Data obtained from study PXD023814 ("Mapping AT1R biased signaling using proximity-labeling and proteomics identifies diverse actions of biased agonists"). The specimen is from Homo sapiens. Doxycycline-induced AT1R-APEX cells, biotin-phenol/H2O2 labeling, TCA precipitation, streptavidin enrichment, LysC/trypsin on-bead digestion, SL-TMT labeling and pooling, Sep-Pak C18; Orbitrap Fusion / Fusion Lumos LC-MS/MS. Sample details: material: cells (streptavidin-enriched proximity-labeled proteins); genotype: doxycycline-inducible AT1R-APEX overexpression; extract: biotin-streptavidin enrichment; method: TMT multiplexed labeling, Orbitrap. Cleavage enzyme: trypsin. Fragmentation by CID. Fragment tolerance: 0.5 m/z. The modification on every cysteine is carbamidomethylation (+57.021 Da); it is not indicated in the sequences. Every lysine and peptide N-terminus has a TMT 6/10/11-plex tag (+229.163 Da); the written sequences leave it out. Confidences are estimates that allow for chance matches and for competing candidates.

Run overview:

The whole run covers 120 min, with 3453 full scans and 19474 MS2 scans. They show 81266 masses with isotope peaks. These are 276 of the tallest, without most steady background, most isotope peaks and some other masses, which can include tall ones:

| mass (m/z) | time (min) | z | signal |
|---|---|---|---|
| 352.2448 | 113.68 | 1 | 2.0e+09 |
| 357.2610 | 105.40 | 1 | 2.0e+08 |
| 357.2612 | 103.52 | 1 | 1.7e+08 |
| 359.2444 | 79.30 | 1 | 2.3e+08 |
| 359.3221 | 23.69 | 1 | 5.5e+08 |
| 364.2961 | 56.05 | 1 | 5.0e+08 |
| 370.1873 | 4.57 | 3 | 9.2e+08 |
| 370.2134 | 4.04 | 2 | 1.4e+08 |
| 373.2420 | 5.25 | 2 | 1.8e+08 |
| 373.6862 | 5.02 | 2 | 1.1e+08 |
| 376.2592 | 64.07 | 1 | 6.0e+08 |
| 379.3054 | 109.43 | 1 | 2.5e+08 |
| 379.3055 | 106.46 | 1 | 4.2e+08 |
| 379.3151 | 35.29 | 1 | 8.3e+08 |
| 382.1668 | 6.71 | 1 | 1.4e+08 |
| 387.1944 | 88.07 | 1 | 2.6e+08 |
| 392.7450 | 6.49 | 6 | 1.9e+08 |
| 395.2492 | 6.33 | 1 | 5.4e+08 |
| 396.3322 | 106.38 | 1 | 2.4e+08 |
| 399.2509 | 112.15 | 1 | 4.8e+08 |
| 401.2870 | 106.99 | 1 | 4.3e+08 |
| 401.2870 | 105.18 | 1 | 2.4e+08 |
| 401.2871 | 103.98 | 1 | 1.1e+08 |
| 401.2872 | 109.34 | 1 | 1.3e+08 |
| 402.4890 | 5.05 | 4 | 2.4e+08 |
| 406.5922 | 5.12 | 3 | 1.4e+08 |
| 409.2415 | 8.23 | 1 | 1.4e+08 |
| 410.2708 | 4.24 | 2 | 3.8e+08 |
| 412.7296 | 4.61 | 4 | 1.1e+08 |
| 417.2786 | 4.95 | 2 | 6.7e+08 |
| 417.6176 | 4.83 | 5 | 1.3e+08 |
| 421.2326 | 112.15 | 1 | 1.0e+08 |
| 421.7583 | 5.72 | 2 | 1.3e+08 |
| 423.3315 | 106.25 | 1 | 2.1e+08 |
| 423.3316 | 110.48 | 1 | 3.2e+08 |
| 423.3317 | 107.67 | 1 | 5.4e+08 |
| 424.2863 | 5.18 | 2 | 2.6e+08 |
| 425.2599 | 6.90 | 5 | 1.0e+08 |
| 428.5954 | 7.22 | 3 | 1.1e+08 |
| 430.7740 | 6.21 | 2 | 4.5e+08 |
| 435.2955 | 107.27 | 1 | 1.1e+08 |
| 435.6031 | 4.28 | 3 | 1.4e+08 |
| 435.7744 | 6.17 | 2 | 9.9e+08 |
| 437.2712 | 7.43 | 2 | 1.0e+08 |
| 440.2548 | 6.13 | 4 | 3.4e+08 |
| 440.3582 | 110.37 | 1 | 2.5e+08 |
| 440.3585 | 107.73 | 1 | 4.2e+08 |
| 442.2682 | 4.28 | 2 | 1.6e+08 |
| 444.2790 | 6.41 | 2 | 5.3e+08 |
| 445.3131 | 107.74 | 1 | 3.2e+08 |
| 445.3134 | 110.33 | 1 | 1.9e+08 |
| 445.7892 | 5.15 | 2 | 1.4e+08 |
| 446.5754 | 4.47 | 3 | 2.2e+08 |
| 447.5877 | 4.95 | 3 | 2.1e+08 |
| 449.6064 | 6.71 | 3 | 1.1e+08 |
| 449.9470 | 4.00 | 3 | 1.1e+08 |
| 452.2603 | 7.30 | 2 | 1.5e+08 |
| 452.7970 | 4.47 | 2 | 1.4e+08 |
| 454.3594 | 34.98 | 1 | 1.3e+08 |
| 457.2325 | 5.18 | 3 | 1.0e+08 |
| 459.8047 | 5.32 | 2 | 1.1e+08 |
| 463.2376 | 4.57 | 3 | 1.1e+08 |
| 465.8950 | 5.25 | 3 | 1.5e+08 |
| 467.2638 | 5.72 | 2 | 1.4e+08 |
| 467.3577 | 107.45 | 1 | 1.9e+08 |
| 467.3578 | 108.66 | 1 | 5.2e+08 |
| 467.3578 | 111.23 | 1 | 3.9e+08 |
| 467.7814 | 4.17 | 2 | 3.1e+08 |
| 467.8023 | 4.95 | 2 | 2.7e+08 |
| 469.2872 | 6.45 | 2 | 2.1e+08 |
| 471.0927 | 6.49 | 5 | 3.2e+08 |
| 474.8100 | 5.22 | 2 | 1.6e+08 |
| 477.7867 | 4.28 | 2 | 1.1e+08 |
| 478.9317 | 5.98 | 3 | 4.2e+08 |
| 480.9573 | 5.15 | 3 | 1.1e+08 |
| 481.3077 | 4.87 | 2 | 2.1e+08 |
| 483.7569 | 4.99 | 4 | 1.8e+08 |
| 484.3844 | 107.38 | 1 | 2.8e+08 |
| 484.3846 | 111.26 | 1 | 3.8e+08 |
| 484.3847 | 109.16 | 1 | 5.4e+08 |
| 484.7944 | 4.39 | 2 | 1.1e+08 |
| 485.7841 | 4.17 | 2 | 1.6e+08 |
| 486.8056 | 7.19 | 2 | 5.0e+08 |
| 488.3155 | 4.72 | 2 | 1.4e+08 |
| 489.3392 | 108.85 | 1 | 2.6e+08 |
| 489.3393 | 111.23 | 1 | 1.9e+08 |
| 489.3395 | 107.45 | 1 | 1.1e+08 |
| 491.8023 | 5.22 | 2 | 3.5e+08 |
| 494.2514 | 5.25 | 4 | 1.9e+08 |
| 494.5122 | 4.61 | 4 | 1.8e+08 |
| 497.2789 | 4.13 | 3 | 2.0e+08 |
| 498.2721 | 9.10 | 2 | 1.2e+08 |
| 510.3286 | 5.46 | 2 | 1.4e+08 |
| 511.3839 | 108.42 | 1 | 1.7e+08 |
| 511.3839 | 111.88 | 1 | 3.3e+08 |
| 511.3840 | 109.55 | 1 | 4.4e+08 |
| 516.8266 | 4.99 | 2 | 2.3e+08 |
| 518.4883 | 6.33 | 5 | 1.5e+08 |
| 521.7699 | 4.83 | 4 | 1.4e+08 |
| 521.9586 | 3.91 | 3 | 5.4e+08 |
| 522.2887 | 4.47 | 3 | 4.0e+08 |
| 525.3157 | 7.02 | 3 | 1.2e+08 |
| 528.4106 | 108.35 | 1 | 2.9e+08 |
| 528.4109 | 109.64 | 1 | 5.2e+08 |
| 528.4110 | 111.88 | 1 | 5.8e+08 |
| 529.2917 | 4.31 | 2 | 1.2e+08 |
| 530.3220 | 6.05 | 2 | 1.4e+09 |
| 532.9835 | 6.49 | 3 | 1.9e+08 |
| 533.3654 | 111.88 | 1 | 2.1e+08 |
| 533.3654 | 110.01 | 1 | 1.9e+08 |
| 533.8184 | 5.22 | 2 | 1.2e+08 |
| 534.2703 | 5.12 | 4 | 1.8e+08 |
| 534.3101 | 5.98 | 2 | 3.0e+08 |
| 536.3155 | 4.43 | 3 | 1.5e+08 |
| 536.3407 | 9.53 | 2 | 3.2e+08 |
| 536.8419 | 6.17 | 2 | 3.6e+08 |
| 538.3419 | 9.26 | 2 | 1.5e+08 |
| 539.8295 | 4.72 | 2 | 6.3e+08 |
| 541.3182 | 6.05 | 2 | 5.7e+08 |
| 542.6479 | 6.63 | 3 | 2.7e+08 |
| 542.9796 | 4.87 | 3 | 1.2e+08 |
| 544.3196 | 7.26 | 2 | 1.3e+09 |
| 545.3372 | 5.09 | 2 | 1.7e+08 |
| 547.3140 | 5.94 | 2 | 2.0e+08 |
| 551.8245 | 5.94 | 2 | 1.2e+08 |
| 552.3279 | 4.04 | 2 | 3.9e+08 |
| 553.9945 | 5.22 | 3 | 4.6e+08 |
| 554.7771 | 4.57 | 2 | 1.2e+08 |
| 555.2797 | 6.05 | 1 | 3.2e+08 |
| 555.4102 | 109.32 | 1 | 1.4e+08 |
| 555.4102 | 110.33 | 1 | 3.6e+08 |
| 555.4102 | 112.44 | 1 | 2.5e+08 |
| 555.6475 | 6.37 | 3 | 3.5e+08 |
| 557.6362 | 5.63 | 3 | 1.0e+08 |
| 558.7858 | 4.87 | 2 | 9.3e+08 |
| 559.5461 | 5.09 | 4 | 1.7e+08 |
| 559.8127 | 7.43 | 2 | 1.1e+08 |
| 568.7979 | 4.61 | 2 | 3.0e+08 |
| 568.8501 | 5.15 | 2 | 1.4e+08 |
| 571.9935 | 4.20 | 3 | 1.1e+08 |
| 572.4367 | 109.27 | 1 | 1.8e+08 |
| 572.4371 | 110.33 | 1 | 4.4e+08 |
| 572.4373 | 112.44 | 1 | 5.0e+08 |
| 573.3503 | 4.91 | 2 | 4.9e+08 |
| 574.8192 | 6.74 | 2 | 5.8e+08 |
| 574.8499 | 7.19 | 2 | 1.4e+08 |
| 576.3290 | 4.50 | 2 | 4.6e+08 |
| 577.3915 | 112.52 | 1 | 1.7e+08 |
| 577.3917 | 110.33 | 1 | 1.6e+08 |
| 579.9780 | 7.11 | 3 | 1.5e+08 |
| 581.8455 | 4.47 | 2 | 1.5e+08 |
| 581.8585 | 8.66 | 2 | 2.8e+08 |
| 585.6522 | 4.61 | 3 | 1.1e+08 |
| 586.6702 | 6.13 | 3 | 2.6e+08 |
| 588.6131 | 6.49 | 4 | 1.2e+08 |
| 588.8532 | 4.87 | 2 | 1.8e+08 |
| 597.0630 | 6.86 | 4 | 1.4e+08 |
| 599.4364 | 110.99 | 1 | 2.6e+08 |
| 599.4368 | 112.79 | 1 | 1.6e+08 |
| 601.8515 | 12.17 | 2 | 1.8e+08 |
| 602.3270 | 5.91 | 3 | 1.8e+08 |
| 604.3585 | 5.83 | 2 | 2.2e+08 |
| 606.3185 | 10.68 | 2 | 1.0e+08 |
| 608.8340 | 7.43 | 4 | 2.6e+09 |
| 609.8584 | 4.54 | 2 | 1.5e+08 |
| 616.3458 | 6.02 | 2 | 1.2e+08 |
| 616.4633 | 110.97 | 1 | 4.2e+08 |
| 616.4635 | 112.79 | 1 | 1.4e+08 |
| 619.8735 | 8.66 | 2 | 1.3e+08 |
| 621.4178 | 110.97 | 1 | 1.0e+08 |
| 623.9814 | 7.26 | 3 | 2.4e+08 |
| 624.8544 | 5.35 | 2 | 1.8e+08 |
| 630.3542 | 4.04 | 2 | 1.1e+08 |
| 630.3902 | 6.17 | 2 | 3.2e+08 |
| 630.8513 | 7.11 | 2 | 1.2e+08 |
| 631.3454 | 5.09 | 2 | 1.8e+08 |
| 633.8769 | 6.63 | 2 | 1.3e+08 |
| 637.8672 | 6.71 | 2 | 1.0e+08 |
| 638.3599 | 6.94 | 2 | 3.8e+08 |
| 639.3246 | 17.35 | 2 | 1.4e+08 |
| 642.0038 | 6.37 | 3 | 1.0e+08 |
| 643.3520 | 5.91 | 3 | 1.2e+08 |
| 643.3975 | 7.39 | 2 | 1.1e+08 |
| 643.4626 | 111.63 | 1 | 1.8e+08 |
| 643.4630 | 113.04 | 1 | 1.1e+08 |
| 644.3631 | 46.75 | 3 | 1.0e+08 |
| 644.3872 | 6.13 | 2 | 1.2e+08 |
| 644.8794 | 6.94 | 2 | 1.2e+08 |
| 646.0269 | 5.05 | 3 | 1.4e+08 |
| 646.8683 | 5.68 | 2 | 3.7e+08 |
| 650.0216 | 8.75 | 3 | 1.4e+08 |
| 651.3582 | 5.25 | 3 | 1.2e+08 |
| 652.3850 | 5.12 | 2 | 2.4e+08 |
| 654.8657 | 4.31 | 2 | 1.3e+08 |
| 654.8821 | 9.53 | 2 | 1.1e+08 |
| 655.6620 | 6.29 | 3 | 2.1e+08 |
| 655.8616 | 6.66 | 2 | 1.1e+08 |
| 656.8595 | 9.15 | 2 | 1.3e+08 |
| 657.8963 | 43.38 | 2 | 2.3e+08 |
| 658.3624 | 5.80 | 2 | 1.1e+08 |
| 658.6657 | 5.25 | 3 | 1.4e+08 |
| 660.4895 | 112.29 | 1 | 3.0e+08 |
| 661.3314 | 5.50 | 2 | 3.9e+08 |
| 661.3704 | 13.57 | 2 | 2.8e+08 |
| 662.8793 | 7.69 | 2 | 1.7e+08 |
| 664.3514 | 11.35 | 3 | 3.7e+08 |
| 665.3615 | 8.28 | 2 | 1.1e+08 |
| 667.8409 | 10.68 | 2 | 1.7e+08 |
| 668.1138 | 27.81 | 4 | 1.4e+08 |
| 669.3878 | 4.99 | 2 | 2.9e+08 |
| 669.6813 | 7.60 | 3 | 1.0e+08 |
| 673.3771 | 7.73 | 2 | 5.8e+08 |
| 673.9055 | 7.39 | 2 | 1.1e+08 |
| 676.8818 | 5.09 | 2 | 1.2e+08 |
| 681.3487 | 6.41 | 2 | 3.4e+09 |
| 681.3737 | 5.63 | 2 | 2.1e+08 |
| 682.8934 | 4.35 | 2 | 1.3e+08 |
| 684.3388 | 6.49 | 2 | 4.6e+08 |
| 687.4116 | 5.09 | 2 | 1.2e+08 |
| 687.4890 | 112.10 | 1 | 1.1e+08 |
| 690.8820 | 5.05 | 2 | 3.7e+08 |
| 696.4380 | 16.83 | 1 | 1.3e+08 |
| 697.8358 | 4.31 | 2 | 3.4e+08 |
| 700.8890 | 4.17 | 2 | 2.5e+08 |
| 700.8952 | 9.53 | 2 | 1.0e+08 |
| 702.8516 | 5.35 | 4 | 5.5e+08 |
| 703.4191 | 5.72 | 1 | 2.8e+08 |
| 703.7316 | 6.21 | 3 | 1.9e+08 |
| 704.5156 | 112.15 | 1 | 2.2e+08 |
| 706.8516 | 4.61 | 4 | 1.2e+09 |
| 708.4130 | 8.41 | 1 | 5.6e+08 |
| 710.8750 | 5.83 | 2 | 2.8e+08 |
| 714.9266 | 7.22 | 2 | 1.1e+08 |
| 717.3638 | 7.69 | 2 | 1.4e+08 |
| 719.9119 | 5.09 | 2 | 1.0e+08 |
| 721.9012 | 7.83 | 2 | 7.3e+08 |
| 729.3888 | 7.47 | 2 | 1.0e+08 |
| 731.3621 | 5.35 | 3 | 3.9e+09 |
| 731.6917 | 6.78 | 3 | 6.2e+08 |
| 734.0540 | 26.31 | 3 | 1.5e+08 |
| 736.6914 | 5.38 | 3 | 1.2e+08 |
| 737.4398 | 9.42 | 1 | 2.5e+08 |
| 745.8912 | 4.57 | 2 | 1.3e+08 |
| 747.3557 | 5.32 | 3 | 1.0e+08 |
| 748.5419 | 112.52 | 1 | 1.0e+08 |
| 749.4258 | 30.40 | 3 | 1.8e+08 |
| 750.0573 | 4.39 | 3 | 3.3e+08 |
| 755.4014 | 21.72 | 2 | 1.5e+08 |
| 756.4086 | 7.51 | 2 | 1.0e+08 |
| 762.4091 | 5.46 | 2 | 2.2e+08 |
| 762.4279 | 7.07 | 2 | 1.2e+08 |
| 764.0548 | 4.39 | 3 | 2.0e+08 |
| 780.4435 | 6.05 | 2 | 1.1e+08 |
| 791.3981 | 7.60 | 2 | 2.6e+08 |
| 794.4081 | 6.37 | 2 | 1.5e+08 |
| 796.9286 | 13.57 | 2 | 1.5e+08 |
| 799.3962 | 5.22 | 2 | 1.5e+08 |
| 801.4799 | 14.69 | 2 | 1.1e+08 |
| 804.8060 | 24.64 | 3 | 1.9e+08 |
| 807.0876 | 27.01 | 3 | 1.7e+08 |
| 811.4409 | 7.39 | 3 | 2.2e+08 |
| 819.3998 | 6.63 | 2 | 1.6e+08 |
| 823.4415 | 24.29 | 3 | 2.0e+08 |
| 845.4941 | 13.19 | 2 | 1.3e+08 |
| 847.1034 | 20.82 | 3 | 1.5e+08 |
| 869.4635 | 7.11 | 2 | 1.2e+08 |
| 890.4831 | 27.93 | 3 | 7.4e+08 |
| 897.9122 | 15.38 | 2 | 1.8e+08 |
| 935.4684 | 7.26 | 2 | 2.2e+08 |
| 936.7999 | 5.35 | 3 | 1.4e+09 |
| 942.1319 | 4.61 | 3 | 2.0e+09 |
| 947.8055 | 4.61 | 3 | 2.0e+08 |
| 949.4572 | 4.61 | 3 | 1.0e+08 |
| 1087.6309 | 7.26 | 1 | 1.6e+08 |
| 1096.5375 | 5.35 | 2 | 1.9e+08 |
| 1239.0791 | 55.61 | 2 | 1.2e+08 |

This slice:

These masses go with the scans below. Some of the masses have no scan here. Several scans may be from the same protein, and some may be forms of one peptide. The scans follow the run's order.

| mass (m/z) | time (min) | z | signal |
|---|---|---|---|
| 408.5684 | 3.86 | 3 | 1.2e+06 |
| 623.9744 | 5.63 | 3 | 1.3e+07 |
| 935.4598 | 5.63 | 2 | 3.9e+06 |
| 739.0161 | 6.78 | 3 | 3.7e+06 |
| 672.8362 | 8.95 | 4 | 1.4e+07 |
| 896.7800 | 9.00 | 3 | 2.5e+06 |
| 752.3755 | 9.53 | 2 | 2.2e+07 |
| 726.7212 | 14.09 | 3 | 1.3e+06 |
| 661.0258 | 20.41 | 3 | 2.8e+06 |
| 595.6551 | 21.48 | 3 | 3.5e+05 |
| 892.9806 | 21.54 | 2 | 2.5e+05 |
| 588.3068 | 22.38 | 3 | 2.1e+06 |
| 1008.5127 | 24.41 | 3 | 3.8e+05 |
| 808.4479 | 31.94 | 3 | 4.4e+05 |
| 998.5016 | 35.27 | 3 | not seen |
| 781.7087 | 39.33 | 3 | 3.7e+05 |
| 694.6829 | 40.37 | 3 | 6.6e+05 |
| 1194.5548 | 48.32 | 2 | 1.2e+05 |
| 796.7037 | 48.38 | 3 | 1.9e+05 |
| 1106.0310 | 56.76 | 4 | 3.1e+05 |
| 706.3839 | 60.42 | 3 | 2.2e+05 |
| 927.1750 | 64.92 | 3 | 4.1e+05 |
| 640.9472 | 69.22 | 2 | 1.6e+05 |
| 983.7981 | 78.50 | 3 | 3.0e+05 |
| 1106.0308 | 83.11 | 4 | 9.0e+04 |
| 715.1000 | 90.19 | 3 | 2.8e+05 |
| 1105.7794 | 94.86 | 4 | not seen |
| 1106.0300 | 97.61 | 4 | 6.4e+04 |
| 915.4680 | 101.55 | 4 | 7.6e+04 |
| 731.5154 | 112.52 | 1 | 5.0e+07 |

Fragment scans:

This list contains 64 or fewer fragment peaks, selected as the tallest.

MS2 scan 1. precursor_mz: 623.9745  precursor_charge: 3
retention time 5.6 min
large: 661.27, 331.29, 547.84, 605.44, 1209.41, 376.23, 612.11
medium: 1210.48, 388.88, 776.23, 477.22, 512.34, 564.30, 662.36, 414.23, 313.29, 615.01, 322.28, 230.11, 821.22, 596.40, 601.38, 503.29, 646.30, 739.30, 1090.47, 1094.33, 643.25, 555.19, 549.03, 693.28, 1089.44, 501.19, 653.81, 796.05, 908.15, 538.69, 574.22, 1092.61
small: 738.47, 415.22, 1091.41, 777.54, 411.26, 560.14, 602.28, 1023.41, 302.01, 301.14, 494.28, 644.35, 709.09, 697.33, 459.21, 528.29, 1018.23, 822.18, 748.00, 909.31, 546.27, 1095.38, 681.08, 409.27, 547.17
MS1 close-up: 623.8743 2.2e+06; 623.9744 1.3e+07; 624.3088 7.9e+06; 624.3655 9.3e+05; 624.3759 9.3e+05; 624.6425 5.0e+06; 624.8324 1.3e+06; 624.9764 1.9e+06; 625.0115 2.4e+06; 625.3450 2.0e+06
Peak annotations:
b(1)+	301.14
y(4)++ or b(4)++	331.29
y(1)+	376.23
y(5)++	388.88
b(2)+	414.23
y(2)-H2O+	459.21
y(2)+	477.22
b(3)+	501.19
b(7)-H2O++	503.29
b(7)++	512.34
b(8)-H2O++	538.69
y(3)-H2O+	546.27
b(8)++	547.84
y(3)+	564.30
b(9)-H2O++ or y(9)-H2O++	596.40
y(9)++ or b(9)++	605.44
b(10)++	653.81
y(4)+ or b(4)+	661.27
b(11)++	697.33
y(5)+ or y(12)-H2O++	776.23
b(5)+	821.22
b(5)+ 13C	822.18
b(7)+	1023.41
b(8)+	1094.33
b(8)+ 13C	1095.38
b(9)+ or y(9)+	1209.41
Candidates, best first:
#1 ALSCCSDADPSTK 99%

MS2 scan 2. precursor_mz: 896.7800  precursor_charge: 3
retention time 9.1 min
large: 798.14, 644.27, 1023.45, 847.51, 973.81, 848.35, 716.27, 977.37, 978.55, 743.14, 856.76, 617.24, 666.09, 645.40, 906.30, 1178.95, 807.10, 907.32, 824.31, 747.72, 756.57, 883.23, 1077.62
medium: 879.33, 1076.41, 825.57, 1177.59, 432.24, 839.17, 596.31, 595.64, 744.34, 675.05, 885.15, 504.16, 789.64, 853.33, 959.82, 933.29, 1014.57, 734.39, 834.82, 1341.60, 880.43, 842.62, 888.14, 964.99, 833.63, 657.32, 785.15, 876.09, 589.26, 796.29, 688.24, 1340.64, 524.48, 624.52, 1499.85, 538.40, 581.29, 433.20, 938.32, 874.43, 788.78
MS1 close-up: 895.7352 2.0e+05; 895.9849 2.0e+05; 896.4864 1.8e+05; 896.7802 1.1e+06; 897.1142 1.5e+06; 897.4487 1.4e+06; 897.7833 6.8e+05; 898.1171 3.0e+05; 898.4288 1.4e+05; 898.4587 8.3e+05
Peak annotations:
y(4)+	432.24
y(4)+ 13C	433.20
b(3)+	581.29
y(11)++	589.26
b(8)++	595.64
y(6)+	644.27
y(6)+ 13C	645.40
y(7)+	743.14
b(11)++	756.57
a(5)+	796.29
b(12)++ or y(15)++	807.10
b(5)+	824.31
b(13)-H2O++	847.51
b(13)++	856.76
y(16)++	876.09
y(8)+	906.30
y(17)++	933.29
b(6)+	938.32
b(15)++	973.81
y(9)+	977.37
b(16)++	1023.45
y(10)+	1076.41
y(11)+	1177.59
b(19)++	1178.95
y(12)+	1340.64
Candidates, best first:
#1 THIQDNHDGTYTVAYVPDVTGR 99%

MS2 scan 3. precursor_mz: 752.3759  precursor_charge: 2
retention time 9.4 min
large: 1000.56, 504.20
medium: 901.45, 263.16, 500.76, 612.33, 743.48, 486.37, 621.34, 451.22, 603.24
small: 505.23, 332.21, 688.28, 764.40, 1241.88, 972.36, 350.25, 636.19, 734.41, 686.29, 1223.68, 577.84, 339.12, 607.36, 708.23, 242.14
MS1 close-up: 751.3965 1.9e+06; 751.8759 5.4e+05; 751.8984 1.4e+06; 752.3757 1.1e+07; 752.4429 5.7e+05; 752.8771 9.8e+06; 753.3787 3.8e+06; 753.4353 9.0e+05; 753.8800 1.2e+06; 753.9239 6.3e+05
Peak annotations:
y(2)+	263.16
y(3)-H2O+	332.21
y(3)+	350.25
b(5)++	451.22
y(5)-H2O+	486.37
b(6)++	500.76
y(5)+	504.20
y(5)+ 13C	505.23
y(6)+	603.24
b(9)-H2O++	612.33
b(9)++	621.34
b(3)+	636.19
precursor-H2O++	743.48
b(4)+	764.40
b(5)+	901.45
b(6)+	1000.56
b(9)-H2O+	1223.68
Candidates, best first:
#1 YNEQHVPGSPF 99%

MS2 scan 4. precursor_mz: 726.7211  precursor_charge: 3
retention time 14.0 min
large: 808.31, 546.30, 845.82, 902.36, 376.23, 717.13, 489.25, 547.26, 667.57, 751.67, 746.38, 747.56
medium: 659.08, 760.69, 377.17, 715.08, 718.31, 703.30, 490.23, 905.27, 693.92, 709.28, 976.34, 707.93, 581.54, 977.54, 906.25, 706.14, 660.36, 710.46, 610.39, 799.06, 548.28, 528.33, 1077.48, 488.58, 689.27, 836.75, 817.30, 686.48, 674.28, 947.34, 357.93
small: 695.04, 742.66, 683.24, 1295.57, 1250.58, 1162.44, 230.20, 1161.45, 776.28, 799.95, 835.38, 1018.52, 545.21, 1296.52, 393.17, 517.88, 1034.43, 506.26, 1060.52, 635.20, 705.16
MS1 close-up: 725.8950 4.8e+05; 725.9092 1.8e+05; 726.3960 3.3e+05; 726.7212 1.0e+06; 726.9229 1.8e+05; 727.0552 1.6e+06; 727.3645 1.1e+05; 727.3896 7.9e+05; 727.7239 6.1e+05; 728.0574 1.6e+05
Peak annotations:
y(1)+	376.23
y(1)+ 13C	377.17
y(2)+	489.25
y(2)+ 13C	490.23
b(3)+	545.21
y(3)+	546.30
y(3)+ 13C	547.26
b(9)++	581.54
b(11)++	667.57
b(4)+	705.16
b(12)-H2O++	707.93
b(12)++	717.13
y(5)+	746.38
b(13)++	760.69
b(5)+	776.28
b(14)-H2O++ or y(14)-H2O++	808.31
b(15)++	845.82
b(16)++	902.36
b(6)+	905.27
b(6)+ 13C	906.25
b(7)+	976.34
b(9)+	1161.45
Candidates, best first:
#1 TVDCAEAGQGDVSIGIK 99%

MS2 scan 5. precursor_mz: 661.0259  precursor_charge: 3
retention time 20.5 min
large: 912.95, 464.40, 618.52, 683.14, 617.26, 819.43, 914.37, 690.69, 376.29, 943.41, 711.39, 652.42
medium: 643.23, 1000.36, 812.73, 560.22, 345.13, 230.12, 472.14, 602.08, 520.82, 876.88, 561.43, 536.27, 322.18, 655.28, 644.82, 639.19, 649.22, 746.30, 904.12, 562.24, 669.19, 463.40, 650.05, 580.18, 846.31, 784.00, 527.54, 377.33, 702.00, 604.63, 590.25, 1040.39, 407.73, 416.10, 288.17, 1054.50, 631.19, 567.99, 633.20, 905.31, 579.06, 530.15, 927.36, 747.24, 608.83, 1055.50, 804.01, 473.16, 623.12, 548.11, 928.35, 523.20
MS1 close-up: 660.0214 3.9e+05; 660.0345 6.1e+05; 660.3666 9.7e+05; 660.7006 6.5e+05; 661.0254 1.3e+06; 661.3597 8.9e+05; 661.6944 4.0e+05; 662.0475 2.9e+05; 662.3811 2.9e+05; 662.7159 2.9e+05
Peak annotations: nothing assigned
Candidates, best first: unassigned

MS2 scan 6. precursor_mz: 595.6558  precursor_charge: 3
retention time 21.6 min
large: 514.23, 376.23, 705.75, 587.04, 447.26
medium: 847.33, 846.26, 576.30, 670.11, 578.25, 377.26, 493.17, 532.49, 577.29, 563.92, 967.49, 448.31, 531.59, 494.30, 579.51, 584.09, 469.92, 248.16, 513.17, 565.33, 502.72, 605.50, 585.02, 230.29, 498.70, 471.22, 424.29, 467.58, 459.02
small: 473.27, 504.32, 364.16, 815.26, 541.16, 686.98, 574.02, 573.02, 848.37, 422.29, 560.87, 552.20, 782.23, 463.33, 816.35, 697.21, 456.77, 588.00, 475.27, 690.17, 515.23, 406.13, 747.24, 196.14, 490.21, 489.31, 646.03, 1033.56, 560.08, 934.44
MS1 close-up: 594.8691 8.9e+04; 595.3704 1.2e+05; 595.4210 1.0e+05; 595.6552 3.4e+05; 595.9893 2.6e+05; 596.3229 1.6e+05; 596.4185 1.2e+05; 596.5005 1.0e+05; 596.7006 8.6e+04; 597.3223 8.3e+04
Peak annotations:
y(1)+	376.23
y(1)+ 13C	377.26
y(2)+	447.26
y(2)+ 13C	448.31
y(3)+	576.30
b(10)++ or y(10)++	670.11
b(11)++	705.75
Candidates, best first:
#1 ESMIGVSFEEAK 99%

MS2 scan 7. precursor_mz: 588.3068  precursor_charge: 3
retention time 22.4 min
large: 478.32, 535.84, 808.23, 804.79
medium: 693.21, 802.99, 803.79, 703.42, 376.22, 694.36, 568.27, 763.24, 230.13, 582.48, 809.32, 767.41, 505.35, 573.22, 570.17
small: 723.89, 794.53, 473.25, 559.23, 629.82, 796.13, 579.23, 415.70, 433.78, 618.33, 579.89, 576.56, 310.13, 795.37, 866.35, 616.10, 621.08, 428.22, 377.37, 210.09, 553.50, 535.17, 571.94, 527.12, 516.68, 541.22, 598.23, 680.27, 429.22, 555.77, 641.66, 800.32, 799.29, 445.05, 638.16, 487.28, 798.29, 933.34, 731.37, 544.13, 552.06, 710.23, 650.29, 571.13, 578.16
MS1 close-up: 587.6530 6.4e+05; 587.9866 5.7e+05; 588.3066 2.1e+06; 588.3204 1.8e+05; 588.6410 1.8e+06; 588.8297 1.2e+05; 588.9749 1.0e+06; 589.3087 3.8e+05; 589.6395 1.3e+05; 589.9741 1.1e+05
Peak annotations:
y(1)+	376.22
y(5)++	433.78
y(2)+	505.35
y(7)++	535.84
precursor-H2O+++	582.48
b(9)++	629.82
b(4)+	693.21
y(5)+	866.35
Candidates, best first:
#1 FSDNGFLM[Oxidation]TEK 95%

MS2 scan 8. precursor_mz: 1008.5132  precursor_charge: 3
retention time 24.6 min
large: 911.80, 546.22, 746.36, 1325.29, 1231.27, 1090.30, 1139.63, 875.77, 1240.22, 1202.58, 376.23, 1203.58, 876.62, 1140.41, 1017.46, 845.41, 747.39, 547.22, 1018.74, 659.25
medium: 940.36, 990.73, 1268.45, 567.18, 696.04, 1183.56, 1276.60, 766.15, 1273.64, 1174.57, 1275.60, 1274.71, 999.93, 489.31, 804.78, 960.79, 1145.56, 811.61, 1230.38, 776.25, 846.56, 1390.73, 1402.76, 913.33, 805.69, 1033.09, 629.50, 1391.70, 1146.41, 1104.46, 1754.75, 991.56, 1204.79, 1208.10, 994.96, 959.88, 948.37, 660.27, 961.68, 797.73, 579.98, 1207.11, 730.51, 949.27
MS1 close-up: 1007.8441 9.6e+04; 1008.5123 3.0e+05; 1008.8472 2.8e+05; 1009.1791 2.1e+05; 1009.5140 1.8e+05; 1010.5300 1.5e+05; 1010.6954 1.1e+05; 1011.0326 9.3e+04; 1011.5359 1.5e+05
Compared with scan 4, this peptide measures about 845.38 Da heavier. Shared peaks include that scan's y(1)+, y(2)+, y(3)+ and y(5)+. Moved by the same mass, divided by the ion's charge: scan 4's b(11)++ to 1090.30 (b(18)++ here), b(12)++ to 1139.63 (b(19)++ here), b(15)++ to 1268.45 (b(22)++ here).
Peak annotations:
y(1)+	376.23
y(2)+	489.31
y(3)+	546.22
y(3)+ 13C	547.22
b(3)+	567.18
y(4)+	659.25
y(4)+ 13C	660.27
b(10)++	696.04
y(5)+	746.36
y(5)+ 13C	747.39
b(11)++	776.25
b(12)++	811.61
y(6)+	845.41
y(6)+ 13C	846.56
b(13)++	875.77
b(14)++	911.80
b(15)++	940.36
b(16)-H2O++	994.96
y(8)+	1017.46
b(18)++	1090.30
b(19)++	1139.63
y(9)+	1145.56
y(9)+ 13C	1146.41
y(10)+	1202.58
y(10)+ 13C	1203.58
b(22)++	1268.45
y(11)+	1273.64
y(11)+ 13C	1274.71
b(9)+	1275.60
y(12)+	1402.76
Candidates, best first:
#1 AHEPTYFTVDCAEAGQGDVSIGIK 99%

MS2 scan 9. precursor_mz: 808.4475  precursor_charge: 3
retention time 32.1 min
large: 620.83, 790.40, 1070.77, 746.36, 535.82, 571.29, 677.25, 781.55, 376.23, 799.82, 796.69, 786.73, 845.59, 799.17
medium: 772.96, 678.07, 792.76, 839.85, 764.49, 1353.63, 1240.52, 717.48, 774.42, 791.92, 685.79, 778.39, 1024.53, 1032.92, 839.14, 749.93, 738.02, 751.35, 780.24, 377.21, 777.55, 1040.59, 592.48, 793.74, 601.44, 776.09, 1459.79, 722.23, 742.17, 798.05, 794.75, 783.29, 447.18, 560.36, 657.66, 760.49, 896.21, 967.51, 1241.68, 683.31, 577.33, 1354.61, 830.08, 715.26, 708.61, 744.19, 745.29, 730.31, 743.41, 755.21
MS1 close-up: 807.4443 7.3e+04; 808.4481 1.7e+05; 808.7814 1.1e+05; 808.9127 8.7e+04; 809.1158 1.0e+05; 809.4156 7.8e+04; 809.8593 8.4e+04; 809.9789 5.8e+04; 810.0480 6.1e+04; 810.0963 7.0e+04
Peak annotations:
y(1)+	376.23
y(1)+ 13C	377.21
y(8)++ or b(8)++	535.82
b(9)++	571.29
y(9)++	592.48
b(10)++	620.83
b(11)++ or y(11)++	677.25
y(4)+	746.36
b(14)++	790.40
b(15)++	839.85
y(5)+	845.59
b(18)++	1024.53
y(8)+	1070.77
b(10)+	1240.52
b(10)+ 13C	1241.68
b(11)+ or y(11)+	1353.63
Candidates, best first:
#1 VPEEEEGAAVLPGAVPLCK 90%

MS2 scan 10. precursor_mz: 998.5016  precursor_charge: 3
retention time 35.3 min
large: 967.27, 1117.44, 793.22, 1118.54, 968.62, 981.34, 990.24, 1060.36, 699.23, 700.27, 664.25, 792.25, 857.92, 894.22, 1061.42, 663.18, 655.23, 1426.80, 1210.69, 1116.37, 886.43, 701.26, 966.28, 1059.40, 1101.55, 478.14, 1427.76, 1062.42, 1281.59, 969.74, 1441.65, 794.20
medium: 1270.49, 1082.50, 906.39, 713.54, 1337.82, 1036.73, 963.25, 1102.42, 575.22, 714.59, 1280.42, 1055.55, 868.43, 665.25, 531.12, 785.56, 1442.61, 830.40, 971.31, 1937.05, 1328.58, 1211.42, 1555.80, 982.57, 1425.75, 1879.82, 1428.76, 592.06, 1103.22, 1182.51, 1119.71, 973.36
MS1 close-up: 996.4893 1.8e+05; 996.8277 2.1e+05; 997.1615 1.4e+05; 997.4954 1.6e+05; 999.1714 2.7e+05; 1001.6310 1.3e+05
Peak annotations:
y(4)+	478.14
y(6)+	663.18
b(11)++	664.25
y(7)+	792.25
b(14)++	857.92
b(6)+	868.43
y(17)++	906.39
y(10)+	1059.40
b(8)+	1082.50
b(19)++	1101.55
y(11)+	1116.37
b(10)+	1270.49
Candidates, best first:
#1 LQ[Deamidated]VEPAVDTSGVQCYGPGIEGQGVFR 55%
#2 LQVEPAVDTSGVQCYGPGIEGQ[Deamidated]GVFR 20%
The fragments leave the site open.

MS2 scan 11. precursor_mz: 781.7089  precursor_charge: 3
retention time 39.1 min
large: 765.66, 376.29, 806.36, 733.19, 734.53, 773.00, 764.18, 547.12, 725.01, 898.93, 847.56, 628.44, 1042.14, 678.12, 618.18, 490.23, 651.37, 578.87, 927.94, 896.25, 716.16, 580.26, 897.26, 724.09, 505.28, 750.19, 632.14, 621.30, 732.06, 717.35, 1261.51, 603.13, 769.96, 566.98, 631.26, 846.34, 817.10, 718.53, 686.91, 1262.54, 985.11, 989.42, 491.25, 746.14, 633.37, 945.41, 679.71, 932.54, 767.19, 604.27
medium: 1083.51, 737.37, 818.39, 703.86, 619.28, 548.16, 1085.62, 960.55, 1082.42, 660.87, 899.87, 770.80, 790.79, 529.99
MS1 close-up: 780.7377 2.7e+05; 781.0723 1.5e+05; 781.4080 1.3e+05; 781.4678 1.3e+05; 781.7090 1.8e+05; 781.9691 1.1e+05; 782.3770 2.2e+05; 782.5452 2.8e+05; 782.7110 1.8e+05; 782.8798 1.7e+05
Peak annotations:
y(4)+	490.23
y(5)+	547.12
y(5)+ 13C	548.16
b(9)++	566.98
b(4)+	618.18
b(4)+ 13C	619.28
b(10)++	631.26
b(11)++	724.09
y(6)+	733.19
b(6)+	818.39
y(7)+	896.25
b(13)++	898.93
b(15)++	985.11
y(8)+	1082.42
b(10)+	1261.51
b(10)+ 13C	1262.54
Candidates, best first:
#1 DSSVSLQDAEWYWGDISR 90%

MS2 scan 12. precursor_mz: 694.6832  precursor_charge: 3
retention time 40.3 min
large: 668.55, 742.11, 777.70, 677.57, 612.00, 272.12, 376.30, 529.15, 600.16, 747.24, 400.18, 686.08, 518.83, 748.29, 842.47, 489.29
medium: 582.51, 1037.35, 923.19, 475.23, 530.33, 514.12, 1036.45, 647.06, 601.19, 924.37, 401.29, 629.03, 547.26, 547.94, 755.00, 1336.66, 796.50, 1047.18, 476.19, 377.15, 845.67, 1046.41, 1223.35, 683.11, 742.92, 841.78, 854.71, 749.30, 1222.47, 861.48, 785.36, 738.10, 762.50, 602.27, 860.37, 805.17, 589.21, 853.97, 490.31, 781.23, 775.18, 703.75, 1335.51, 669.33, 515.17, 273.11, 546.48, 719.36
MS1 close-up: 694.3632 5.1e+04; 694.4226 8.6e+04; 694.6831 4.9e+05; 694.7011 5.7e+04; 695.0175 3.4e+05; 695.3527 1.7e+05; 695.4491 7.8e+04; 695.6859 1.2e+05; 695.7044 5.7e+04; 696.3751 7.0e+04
Peak annotations:
y(2)+	272.12
y(3)+	400.18
y(3)+ 13C	401.29
a(3)+	475.23
b(8)++	518.83
y(4)+	529.15
y(4)+ 13C	530.33
b(9)++	547.26
y(5)+	600.16
y(5)+ 13C	601.19
b(10)++	612.00
b(11)++	668.55
b(5)-H2O+	719.36
b(12)++	742.11
y(6)+	747.24
y(13)++	755.00
b(13)++	777.70
b(14)++	841.78
y(7)+	860.37
b(7)+	923.19
b(7)+ 13C	924.37
b(8)+	1036.45
y(9)+	1046.41
b(10)+	1222.47
b(11)+	1335.51
Candidates, best first:
#1 TGDAYDAIGELFAEQPR 99%

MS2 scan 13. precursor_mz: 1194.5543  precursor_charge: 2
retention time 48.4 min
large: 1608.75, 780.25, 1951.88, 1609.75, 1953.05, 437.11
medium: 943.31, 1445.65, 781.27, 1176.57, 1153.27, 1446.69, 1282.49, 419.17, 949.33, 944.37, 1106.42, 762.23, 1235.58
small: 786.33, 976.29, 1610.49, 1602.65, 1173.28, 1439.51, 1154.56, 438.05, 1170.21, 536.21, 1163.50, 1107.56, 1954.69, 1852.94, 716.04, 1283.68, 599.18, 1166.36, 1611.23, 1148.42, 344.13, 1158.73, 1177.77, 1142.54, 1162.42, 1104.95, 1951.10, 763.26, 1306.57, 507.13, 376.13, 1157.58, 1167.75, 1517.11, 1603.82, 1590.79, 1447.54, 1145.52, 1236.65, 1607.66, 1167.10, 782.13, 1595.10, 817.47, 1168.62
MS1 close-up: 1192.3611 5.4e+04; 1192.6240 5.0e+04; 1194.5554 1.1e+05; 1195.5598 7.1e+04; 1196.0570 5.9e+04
Peak annotations:
y(4)-H2O+	419.17
y(4)+	437.11
y(4)+ 13C	438.05
y(5)+	536.21
y(7)-H2O+	762.23
y(7)+	780.25
y(7)+ 13C	781.27
b(6)+	786.33
y(8)+	943.31
y(8)+ 13C	944.37
b(7)+	949.33
y(9)+	1106.42
y(9)+ 13C	1107.56
y(10)+	1235.58
y(10)+ 13C	1236.65
b(10)+	1282.49
b(10)+ 13C	1283.68
y(12)+	1439.51
b(11)+	1445.65
b(11)+ 13C	1446.69
b(12)-H2O+	1590.79
y(13)+	1602.65
y(13)+ 13C	1603.82
b(12)+	1608.75
b(12)+ 13C	1609.75
b(14)+	1852.94
b(15)+	1951.88
b(15)+ 13C	1953.05
Candidates, best first:
#1 DLGDGVYGFEYYPM[Oxidation]VPGTY 90%

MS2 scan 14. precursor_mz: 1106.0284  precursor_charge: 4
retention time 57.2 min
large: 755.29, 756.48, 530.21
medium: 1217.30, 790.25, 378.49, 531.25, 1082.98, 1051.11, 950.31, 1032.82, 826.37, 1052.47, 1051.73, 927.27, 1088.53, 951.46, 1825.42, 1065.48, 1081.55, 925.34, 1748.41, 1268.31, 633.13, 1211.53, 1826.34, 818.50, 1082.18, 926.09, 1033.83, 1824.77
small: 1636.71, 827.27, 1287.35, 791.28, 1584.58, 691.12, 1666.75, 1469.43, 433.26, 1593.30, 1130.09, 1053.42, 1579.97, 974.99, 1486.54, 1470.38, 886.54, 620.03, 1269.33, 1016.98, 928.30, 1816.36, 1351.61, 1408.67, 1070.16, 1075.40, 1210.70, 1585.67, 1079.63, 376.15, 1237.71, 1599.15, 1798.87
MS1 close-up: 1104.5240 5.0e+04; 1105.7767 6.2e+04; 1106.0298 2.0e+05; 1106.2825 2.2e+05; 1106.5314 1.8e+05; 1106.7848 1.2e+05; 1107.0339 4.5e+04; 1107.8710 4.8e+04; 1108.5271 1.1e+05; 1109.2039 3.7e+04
Peak annotations:
y(1)+	376.15
y(5)++	378.49
y(2)+	433.26
y(3)+	530.21
y(3)+ 13C	531.25
b(4)+	691.12
y(5)+	755.29
y(5)+ 13C	756.48
b(5)+	790.25
b(5)+ 13C	791.28
y(6)+	826.37
y(6)+ 13C	827.27
y(7)+	927.27
y(7)+ 13C	928.30
b(6)+	950.31
b(6)+ 13C	951.46
b(17)++	1032.82
y(28)++	1636.71
Candidates, best first:
#1 VTCTVCTPDGSEVDVDVVENEDGTFDIFYTAPQPGK isolated at M+1 55%
#2 VTCTVCTPDGSEVDVDVVEN[Deamidated]EDGTFDIFYTAPQPGK 15%
#3 VTCTVCTPDGSEVDVDVVENEDGTFDIFYTAPQ[Deamidated]PGK 10%

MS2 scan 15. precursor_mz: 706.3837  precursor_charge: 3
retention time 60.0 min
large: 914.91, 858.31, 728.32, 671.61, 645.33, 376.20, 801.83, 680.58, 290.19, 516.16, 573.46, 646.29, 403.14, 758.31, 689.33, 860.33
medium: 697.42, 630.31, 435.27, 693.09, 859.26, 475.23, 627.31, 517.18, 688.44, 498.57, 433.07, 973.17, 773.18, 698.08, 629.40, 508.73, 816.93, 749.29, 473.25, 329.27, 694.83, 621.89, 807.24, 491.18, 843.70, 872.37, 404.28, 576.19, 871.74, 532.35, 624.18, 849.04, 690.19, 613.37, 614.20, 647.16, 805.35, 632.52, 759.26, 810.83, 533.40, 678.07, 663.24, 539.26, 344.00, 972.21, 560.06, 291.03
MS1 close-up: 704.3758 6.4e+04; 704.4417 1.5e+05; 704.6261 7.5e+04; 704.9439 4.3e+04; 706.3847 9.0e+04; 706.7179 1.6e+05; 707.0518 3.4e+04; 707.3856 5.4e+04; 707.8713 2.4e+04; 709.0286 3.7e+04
Peak annotations:
y(2)+	290.19
b(1)+	329.27
y(3)+	403.14
y(3)+ 13C	404.28
b(8)++	508.73
y(4)+	516.16
y(4)+ 13C	517.18
b(9)++	573.46
y(5)+	645.33
y(5)+ 13C	646.29
b(11)++	680.58
y(6)+	758.31
y(6)+ 13C	759.26
b(13)++ or y(14)-H2O++	801.83
y(14)++	810.83
b(14)++	858.31
b(15)++	914.91
b(16)++	972.21
Candidates, best first:
#1 VPASMTAEELTLEILDR 99%

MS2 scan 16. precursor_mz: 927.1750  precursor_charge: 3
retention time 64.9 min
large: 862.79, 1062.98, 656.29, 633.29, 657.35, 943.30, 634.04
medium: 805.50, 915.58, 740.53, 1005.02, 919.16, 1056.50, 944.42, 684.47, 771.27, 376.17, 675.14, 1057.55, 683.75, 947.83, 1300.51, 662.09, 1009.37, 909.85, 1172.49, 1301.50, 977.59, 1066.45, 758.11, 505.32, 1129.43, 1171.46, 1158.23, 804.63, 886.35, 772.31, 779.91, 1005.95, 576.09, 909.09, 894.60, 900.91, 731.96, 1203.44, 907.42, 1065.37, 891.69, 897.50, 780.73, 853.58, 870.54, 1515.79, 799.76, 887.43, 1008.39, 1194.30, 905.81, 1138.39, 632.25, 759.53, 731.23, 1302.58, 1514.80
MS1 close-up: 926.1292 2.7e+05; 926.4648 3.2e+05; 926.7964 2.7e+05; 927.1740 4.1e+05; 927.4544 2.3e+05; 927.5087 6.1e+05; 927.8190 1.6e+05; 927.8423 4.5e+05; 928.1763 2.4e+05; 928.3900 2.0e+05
Peak annotations:
b(9)++	576.09
b(10)++	633.29
y(6)+	656.29
y(6)+ 13C	657.35
b(11)++	683.75
b(12)-H2O++	731.23
b(12)++	740.53
y(14)++	758.11
y(7)+	771.27
y(7)+ 13C	772.31
b(14)-H2O++	853.58
b(14)++ or y(16)-H2O++	862.79
y(8)+	886.35
y(8)+ 13C	887.43
b(7)-NH3+	907.42
b(15)++	919.16
y(9)+	943.30
y(9)+ 13C	944.42
b(16)++	947.83
b(17)++	1005.02
y(10)+	1056.50
y(10)+ 13C	1057.55
b(18)++	1062.98
y(11)+	1171.46
y(12)+	1300.51
y(12)+ 13C	1301.50
y(14)+	1514.80
y(14)+ 13C	1515.79
Candidates, best first:
#1 LRPSPGSLLDTIEDLGDDPALSLR 99%

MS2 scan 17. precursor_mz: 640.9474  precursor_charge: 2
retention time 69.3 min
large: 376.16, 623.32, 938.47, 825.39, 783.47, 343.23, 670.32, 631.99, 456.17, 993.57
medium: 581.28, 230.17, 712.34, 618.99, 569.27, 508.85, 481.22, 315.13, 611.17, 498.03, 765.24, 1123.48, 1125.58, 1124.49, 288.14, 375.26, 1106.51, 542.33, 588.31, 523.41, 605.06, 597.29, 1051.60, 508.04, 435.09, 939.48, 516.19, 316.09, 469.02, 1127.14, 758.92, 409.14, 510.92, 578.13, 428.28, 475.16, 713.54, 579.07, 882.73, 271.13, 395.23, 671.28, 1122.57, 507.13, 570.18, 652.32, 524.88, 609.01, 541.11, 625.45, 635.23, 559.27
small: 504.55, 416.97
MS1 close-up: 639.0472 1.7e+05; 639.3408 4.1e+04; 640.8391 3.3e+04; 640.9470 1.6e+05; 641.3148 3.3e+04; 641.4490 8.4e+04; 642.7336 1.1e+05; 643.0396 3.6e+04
Peak annotations:
y(2)+	288.14
a(1)+	315.13
b(1)+	343.23
a(2)+	428.28
b(2)+	456.17
y(4)-NH3+	481.22
b(3)+	569.27
b(3)+ 13C	570.18
y(5)+	611.17
precursor-H2O++	631.99
b(4)-H2O+	652.32
b(4)+	670.32
b(4)+ 13C	671.28
y(6)+	712.34
b(5)+	783.47
y(7)+	825.39
y(8)+	938.47
y(8)+ 13C	939.48
b(7)+	993.57
b(8)+	1106.51
Candidates, best first:
#1 LLLTLPLLR 99%

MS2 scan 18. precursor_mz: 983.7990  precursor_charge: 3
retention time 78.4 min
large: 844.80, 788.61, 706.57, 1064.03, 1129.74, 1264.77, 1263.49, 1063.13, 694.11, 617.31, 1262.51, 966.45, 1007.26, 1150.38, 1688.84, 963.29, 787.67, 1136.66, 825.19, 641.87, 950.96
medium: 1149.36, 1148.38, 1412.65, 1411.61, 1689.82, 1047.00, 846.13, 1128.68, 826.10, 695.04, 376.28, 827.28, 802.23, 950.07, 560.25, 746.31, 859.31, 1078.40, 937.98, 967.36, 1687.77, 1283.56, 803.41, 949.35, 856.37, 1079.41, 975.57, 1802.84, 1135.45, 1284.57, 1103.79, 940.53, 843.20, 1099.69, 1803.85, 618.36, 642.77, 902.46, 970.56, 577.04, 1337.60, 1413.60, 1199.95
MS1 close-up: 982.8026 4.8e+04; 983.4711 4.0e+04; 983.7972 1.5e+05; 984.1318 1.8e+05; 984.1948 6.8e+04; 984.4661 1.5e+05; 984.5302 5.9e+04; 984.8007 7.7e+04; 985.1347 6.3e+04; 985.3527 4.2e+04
Peak annotations:
b(9)++	641.87
y(6)+	694.11
y(6)+ 13C	695.04
b(11)++	787.67
b(5)+	802.23
y(7)+	825.19
b(12)++	844.80
b(6)+	949.35
b(14)++	950.07
b(16)++	1063.13
b(7)+	1078.40
b(17)++	1128.68
b(8)+	1135.45
y(10)+	1148.38
y(11)+	1262.51
b(10)+	1411.61
b(10)+ 13C	1412.65
b(12)+	1687.77
Candidates, best first:
#1 IDQSEFEGFEYINPLLMSAEECV 90%

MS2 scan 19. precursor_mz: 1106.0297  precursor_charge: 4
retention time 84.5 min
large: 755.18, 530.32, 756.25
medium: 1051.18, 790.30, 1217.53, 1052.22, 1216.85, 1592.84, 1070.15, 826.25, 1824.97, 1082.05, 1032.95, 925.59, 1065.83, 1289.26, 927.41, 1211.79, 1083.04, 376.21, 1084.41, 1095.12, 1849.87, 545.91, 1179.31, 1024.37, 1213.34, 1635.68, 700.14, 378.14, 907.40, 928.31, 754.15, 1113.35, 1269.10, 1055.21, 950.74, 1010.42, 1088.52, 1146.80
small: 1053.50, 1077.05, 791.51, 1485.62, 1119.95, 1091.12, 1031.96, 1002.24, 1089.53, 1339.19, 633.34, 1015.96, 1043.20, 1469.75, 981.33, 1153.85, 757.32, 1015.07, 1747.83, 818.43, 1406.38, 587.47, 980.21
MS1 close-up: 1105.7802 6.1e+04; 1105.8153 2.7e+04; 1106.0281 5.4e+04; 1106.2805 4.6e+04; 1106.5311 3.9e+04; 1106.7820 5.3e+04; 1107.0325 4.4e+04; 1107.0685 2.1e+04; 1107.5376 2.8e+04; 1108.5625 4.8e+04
Peak annotations:
y(1)+	376.21
y(5)++	378.14
y(3)+	530.32
y(8)++	545.91
y(5)+	755.18
y(5)+ 13C	756.25
b(5)+	790.30
y(6)+	826.25
y(7)+	927.41
b(7)+	1051.18
b(7)+ 13C	1052.22
b(18)++	1082.05
b(13)+	1635.68
b(15)+	1849.87
Candidates, best first:
#1 VTCTVCTPDGSEVDVDVVENEDGTFDIFYTAPQPGK isolated at M+1 80%
#2 VTCTVCTPDGSEVDVDVVEN[Deamidated]EDGTFDIFYTAPQPGK 5%
Either deamidation, or the instrument picked a heavier isotope.

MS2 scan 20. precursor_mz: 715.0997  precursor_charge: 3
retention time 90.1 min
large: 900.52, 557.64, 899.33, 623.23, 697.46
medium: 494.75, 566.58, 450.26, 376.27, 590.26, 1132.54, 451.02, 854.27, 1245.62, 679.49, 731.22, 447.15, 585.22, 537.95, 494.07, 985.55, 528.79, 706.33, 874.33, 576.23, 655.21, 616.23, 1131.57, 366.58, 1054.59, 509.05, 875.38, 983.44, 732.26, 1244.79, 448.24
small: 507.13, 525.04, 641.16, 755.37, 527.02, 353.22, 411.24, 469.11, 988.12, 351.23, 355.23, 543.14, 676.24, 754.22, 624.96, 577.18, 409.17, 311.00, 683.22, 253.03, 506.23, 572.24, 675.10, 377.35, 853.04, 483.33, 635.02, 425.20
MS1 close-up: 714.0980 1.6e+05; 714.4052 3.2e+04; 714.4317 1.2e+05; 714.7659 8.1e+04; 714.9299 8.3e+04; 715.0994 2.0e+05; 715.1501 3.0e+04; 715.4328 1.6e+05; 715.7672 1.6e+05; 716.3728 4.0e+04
Peak annotations:
y(8)++	450.26
y(4)+	506.23
b(8)++	537.95
b(9)-H2O++	557.64
b(9)++	566.58
b(3)-H2O+	585.22
y(5)-H2O+	616.23
b(10)++	623.23
y(6)+	731.22
y(6)+ 13C	732.26
b(13)++	755.37
b(6)+	874.33
y(8)+	899.33
b(9)+	1131.57
b(10)+	1244.79
Candidates, best first:
#1 FLLTGLLSGLPAPQFAIR 90%

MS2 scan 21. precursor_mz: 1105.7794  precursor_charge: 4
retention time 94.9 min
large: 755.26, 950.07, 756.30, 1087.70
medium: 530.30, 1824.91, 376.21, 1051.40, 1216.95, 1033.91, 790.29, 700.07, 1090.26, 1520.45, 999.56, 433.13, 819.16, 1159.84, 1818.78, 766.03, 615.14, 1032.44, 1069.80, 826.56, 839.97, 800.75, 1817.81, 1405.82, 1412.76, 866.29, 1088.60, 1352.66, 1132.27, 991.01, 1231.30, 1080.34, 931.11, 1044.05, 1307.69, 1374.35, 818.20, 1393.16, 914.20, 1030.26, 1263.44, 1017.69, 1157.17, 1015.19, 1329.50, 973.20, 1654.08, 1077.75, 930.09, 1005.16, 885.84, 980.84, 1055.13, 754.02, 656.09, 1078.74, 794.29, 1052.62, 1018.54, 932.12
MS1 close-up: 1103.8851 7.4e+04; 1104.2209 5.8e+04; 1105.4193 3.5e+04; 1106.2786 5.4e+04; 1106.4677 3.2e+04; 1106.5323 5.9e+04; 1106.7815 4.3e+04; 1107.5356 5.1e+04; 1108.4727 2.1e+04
Peak annotations:
y(1)+	376.21
y(2)+	433.13
y(3)+	530.30
y(5)+	755.26
y(5)+ 13C	756.30
b(5)+	790.29
y(6)+	826.56
y(14)++	885.84
b(6)+	950.07
b(7)+	1051.40
y(8)+	1090.26
b(9)+	1263.44
y(23)++	1393.16
Candidates, best first:
#1 VTCTVCTPDGSEVDVDVVENEDGTFDIFYTAPQPGK 90%

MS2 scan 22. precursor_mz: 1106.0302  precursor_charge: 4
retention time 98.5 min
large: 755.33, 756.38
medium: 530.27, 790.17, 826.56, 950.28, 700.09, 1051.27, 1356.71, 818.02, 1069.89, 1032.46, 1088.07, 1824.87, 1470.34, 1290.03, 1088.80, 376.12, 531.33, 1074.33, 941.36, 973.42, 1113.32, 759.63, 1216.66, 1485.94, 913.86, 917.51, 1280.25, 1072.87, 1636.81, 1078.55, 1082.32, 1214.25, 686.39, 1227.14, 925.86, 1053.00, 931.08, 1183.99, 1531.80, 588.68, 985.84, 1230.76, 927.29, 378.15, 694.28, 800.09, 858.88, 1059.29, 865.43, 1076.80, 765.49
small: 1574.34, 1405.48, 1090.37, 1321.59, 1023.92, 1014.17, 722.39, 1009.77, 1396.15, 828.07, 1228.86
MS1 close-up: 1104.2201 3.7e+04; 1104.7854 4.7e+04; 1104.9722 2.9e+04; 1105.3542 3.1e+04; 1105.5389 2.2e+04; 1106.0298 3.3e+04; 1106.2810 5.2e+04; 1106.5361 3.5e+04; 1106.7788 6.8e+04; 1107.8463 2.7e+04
Peak annotations:
y(1)+	376.12
y(5)++	378.15
y(3)+	530.27
y(3)+ 13C	531.33
y(5)+	755.33
y(5)+ 13C	756.38
b(5)+	790.17
y(6)+	826.56
y(7)+	927.29
b(6)+	950.28
b(17)++	1032.46
b(7)+	1051.27
b(18)-H2O++	1072.87
y(8)+	1090.37
y(28)++	1636.81
Candidates, best first:
#1 VTCTVCTPDGSEVDVDVVENEDGTFDIFYTAPQPGK isolated at M+1 90%

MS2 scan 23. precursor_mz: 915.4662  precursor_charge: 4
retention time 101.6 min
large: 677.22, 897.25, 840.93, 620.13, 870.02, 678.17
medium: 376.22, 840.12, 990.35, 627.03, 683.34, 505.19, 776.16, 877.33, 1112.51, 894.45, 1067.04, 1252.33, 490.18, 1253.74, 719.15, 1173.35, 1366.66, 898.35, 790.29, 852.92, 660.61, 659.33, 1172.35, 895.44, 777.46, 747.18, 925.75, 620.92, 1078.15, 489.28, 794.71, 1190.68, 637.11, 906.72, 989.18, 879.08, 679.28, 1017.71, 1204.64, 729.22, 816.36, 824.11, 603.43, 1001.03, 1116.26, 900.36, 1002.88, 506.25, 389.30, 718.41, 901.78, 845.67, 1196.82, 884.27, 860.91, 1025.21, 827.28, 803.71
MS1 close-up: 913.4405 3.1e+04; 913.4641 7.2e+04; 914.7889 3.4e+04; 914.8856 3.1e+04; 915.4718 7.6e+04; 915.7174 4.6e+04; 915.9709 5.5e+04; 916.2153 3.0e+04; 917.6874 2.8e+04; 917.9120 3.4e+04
Peak annotations:
y(1)+	376.22
y(2)+	505.19
y(3)+	620.13
y(4)+	677.22
y(4)+ 13C	678.17
b(5)-H2O+	729.22
b(5)+	747.18
y(5)+	776.16
y(6)+	877.33
b(6)+	894.45
b(14)++	897.25
y(7)+ or y(16)++	990.35
b(7)+	1025.21
b(9)+	1252.33
Candidates, best first:
#1 EGDSEFMNIIANEIGSEETLLFLTVGDEK 90%

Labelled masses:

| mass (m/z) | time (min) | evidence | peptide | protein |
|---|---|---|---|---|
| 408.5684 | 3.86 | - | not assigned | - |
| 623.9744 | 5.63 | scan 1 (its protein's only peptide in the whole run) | ALSCCSDADPSTK | GLO1 (rests on one peptide) |
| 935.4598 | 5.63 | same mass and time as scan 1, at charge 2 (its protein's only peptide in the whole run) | ALSCCSDADPSTK | GLO1 (rests on one peptide) |
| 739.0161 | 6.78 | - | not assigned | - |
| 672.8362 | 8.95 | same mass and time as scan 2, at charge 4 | THIQDNHDGTYTVAYVPDVTGR | FLNA |
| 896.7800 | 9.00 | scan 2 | THIQDNHDGTYTVAYVPDVTGR | FLNA |
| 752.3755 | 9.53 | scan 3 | YNEQHVPGSPF | FLNA |
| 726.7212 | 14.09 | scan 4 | TVDCAEAGQGDVSIGIK | FLNA |
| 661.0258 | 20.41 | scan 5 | not assigned | - |
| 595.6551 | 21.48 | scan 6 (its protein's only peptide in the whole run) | ESMIGVSFEEAK | STXBP4 (rests on one peptide) |
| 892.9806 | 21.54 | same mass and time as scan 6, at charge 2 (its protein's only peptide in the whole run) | ESMIGVSFEEAK | STXBP4 (rests on one peptide) |
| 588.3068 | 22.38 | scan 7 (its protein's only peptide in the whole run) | FSDNGFLM[Oxidation]TEK | MANBA (rests on one peptide) |
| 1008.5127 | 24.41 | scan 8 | AHEPTYFTVDCAEAGQGDVSIGIK | FLNA |
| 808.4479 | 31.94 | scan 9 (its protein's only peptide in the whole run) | VPEEEEGAAVLPGAVPLCK | MINDY2 (rests on one peptide) |
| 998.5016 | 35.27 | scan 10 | LQ[Deamidated]VEPAVDTSGVQCYGPGIEGQGVFR (uncertain) | FLNA, if the peptide is right |
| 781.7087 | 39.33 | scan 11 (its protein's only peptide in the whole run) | DSSVSLQDAEWYWGDISR | PIK3R3 (rests on one peptide) |
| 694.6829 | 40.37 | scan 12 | TGDAYDAIGELFAEQPR | SNX18 |
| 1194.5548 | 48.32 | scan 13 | DLGDGVYGFEYYPM[Oxidation]VPGTY | FLNA |
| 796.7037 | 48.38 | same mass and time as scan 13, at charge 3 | DLGDGVYGFEYYPM[Oxidation]VPGTY | FLNA |
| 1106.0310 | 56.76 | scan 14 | VTCTVCTPDGSEVDVDVVENEDGTFDIFYTAPQPGK isolated at M+1 (modification uncertain) | FLNA |
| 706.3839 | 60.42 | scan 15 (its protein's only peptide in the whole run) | VPASMTAEELTLEILDR | ARAP1 (rests on one peptide) |
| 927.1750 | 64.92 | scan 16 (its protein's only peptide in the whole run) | LRPSPGSLLDTIEDLGDDPALSLR | REEP2 (rests on one peptide) |
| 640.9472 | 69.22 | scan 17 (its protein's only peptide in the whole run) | LLLTLPLLR | ESRRA (or a close relative) (rests on one peptide) |
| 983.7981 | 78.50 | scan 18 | IDQSEFEGFEYINPLLMSAEECV | PRKCI |
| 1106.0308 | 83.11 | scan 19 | VTCTVCTPDGSEVDVDVVENEDGTFDIFYTAPQPGK isolated at M+1 (uncertain) | FLNA |
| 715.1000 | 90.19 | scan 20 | FLLTGLLSGLPAPQFAIR | WDR11 |
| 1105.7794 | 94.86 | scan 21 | VTCTVCTPDGSEVDVDVVENEDGTFDIFYTAPQPGK | FLNA |
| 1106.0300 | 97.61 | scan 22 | VTCTVCTPDGSEVDVDVVENEDGTFDIFYTAPQPGK isolated at M+1 | FLNA |
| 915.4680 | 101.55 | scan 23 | EGDSEFMNIIANEIGSEETLLFLTVGDEK | AARSD1 |
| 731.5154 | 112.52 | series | likely a PEG-type polymer or detergent, in a series with steps of C2H4O | - |

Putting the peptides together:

- Scans 2, 3, 4, 8, 13, 14, 19, 21 and 22: 6 peptides of Filamin-A (FLNA, P21333). These scans cover residues 532-550, 786-809, 1594-1615, 1684-1719 and 1938-1948 of its 2647 residues. Scan 10 may belong here too.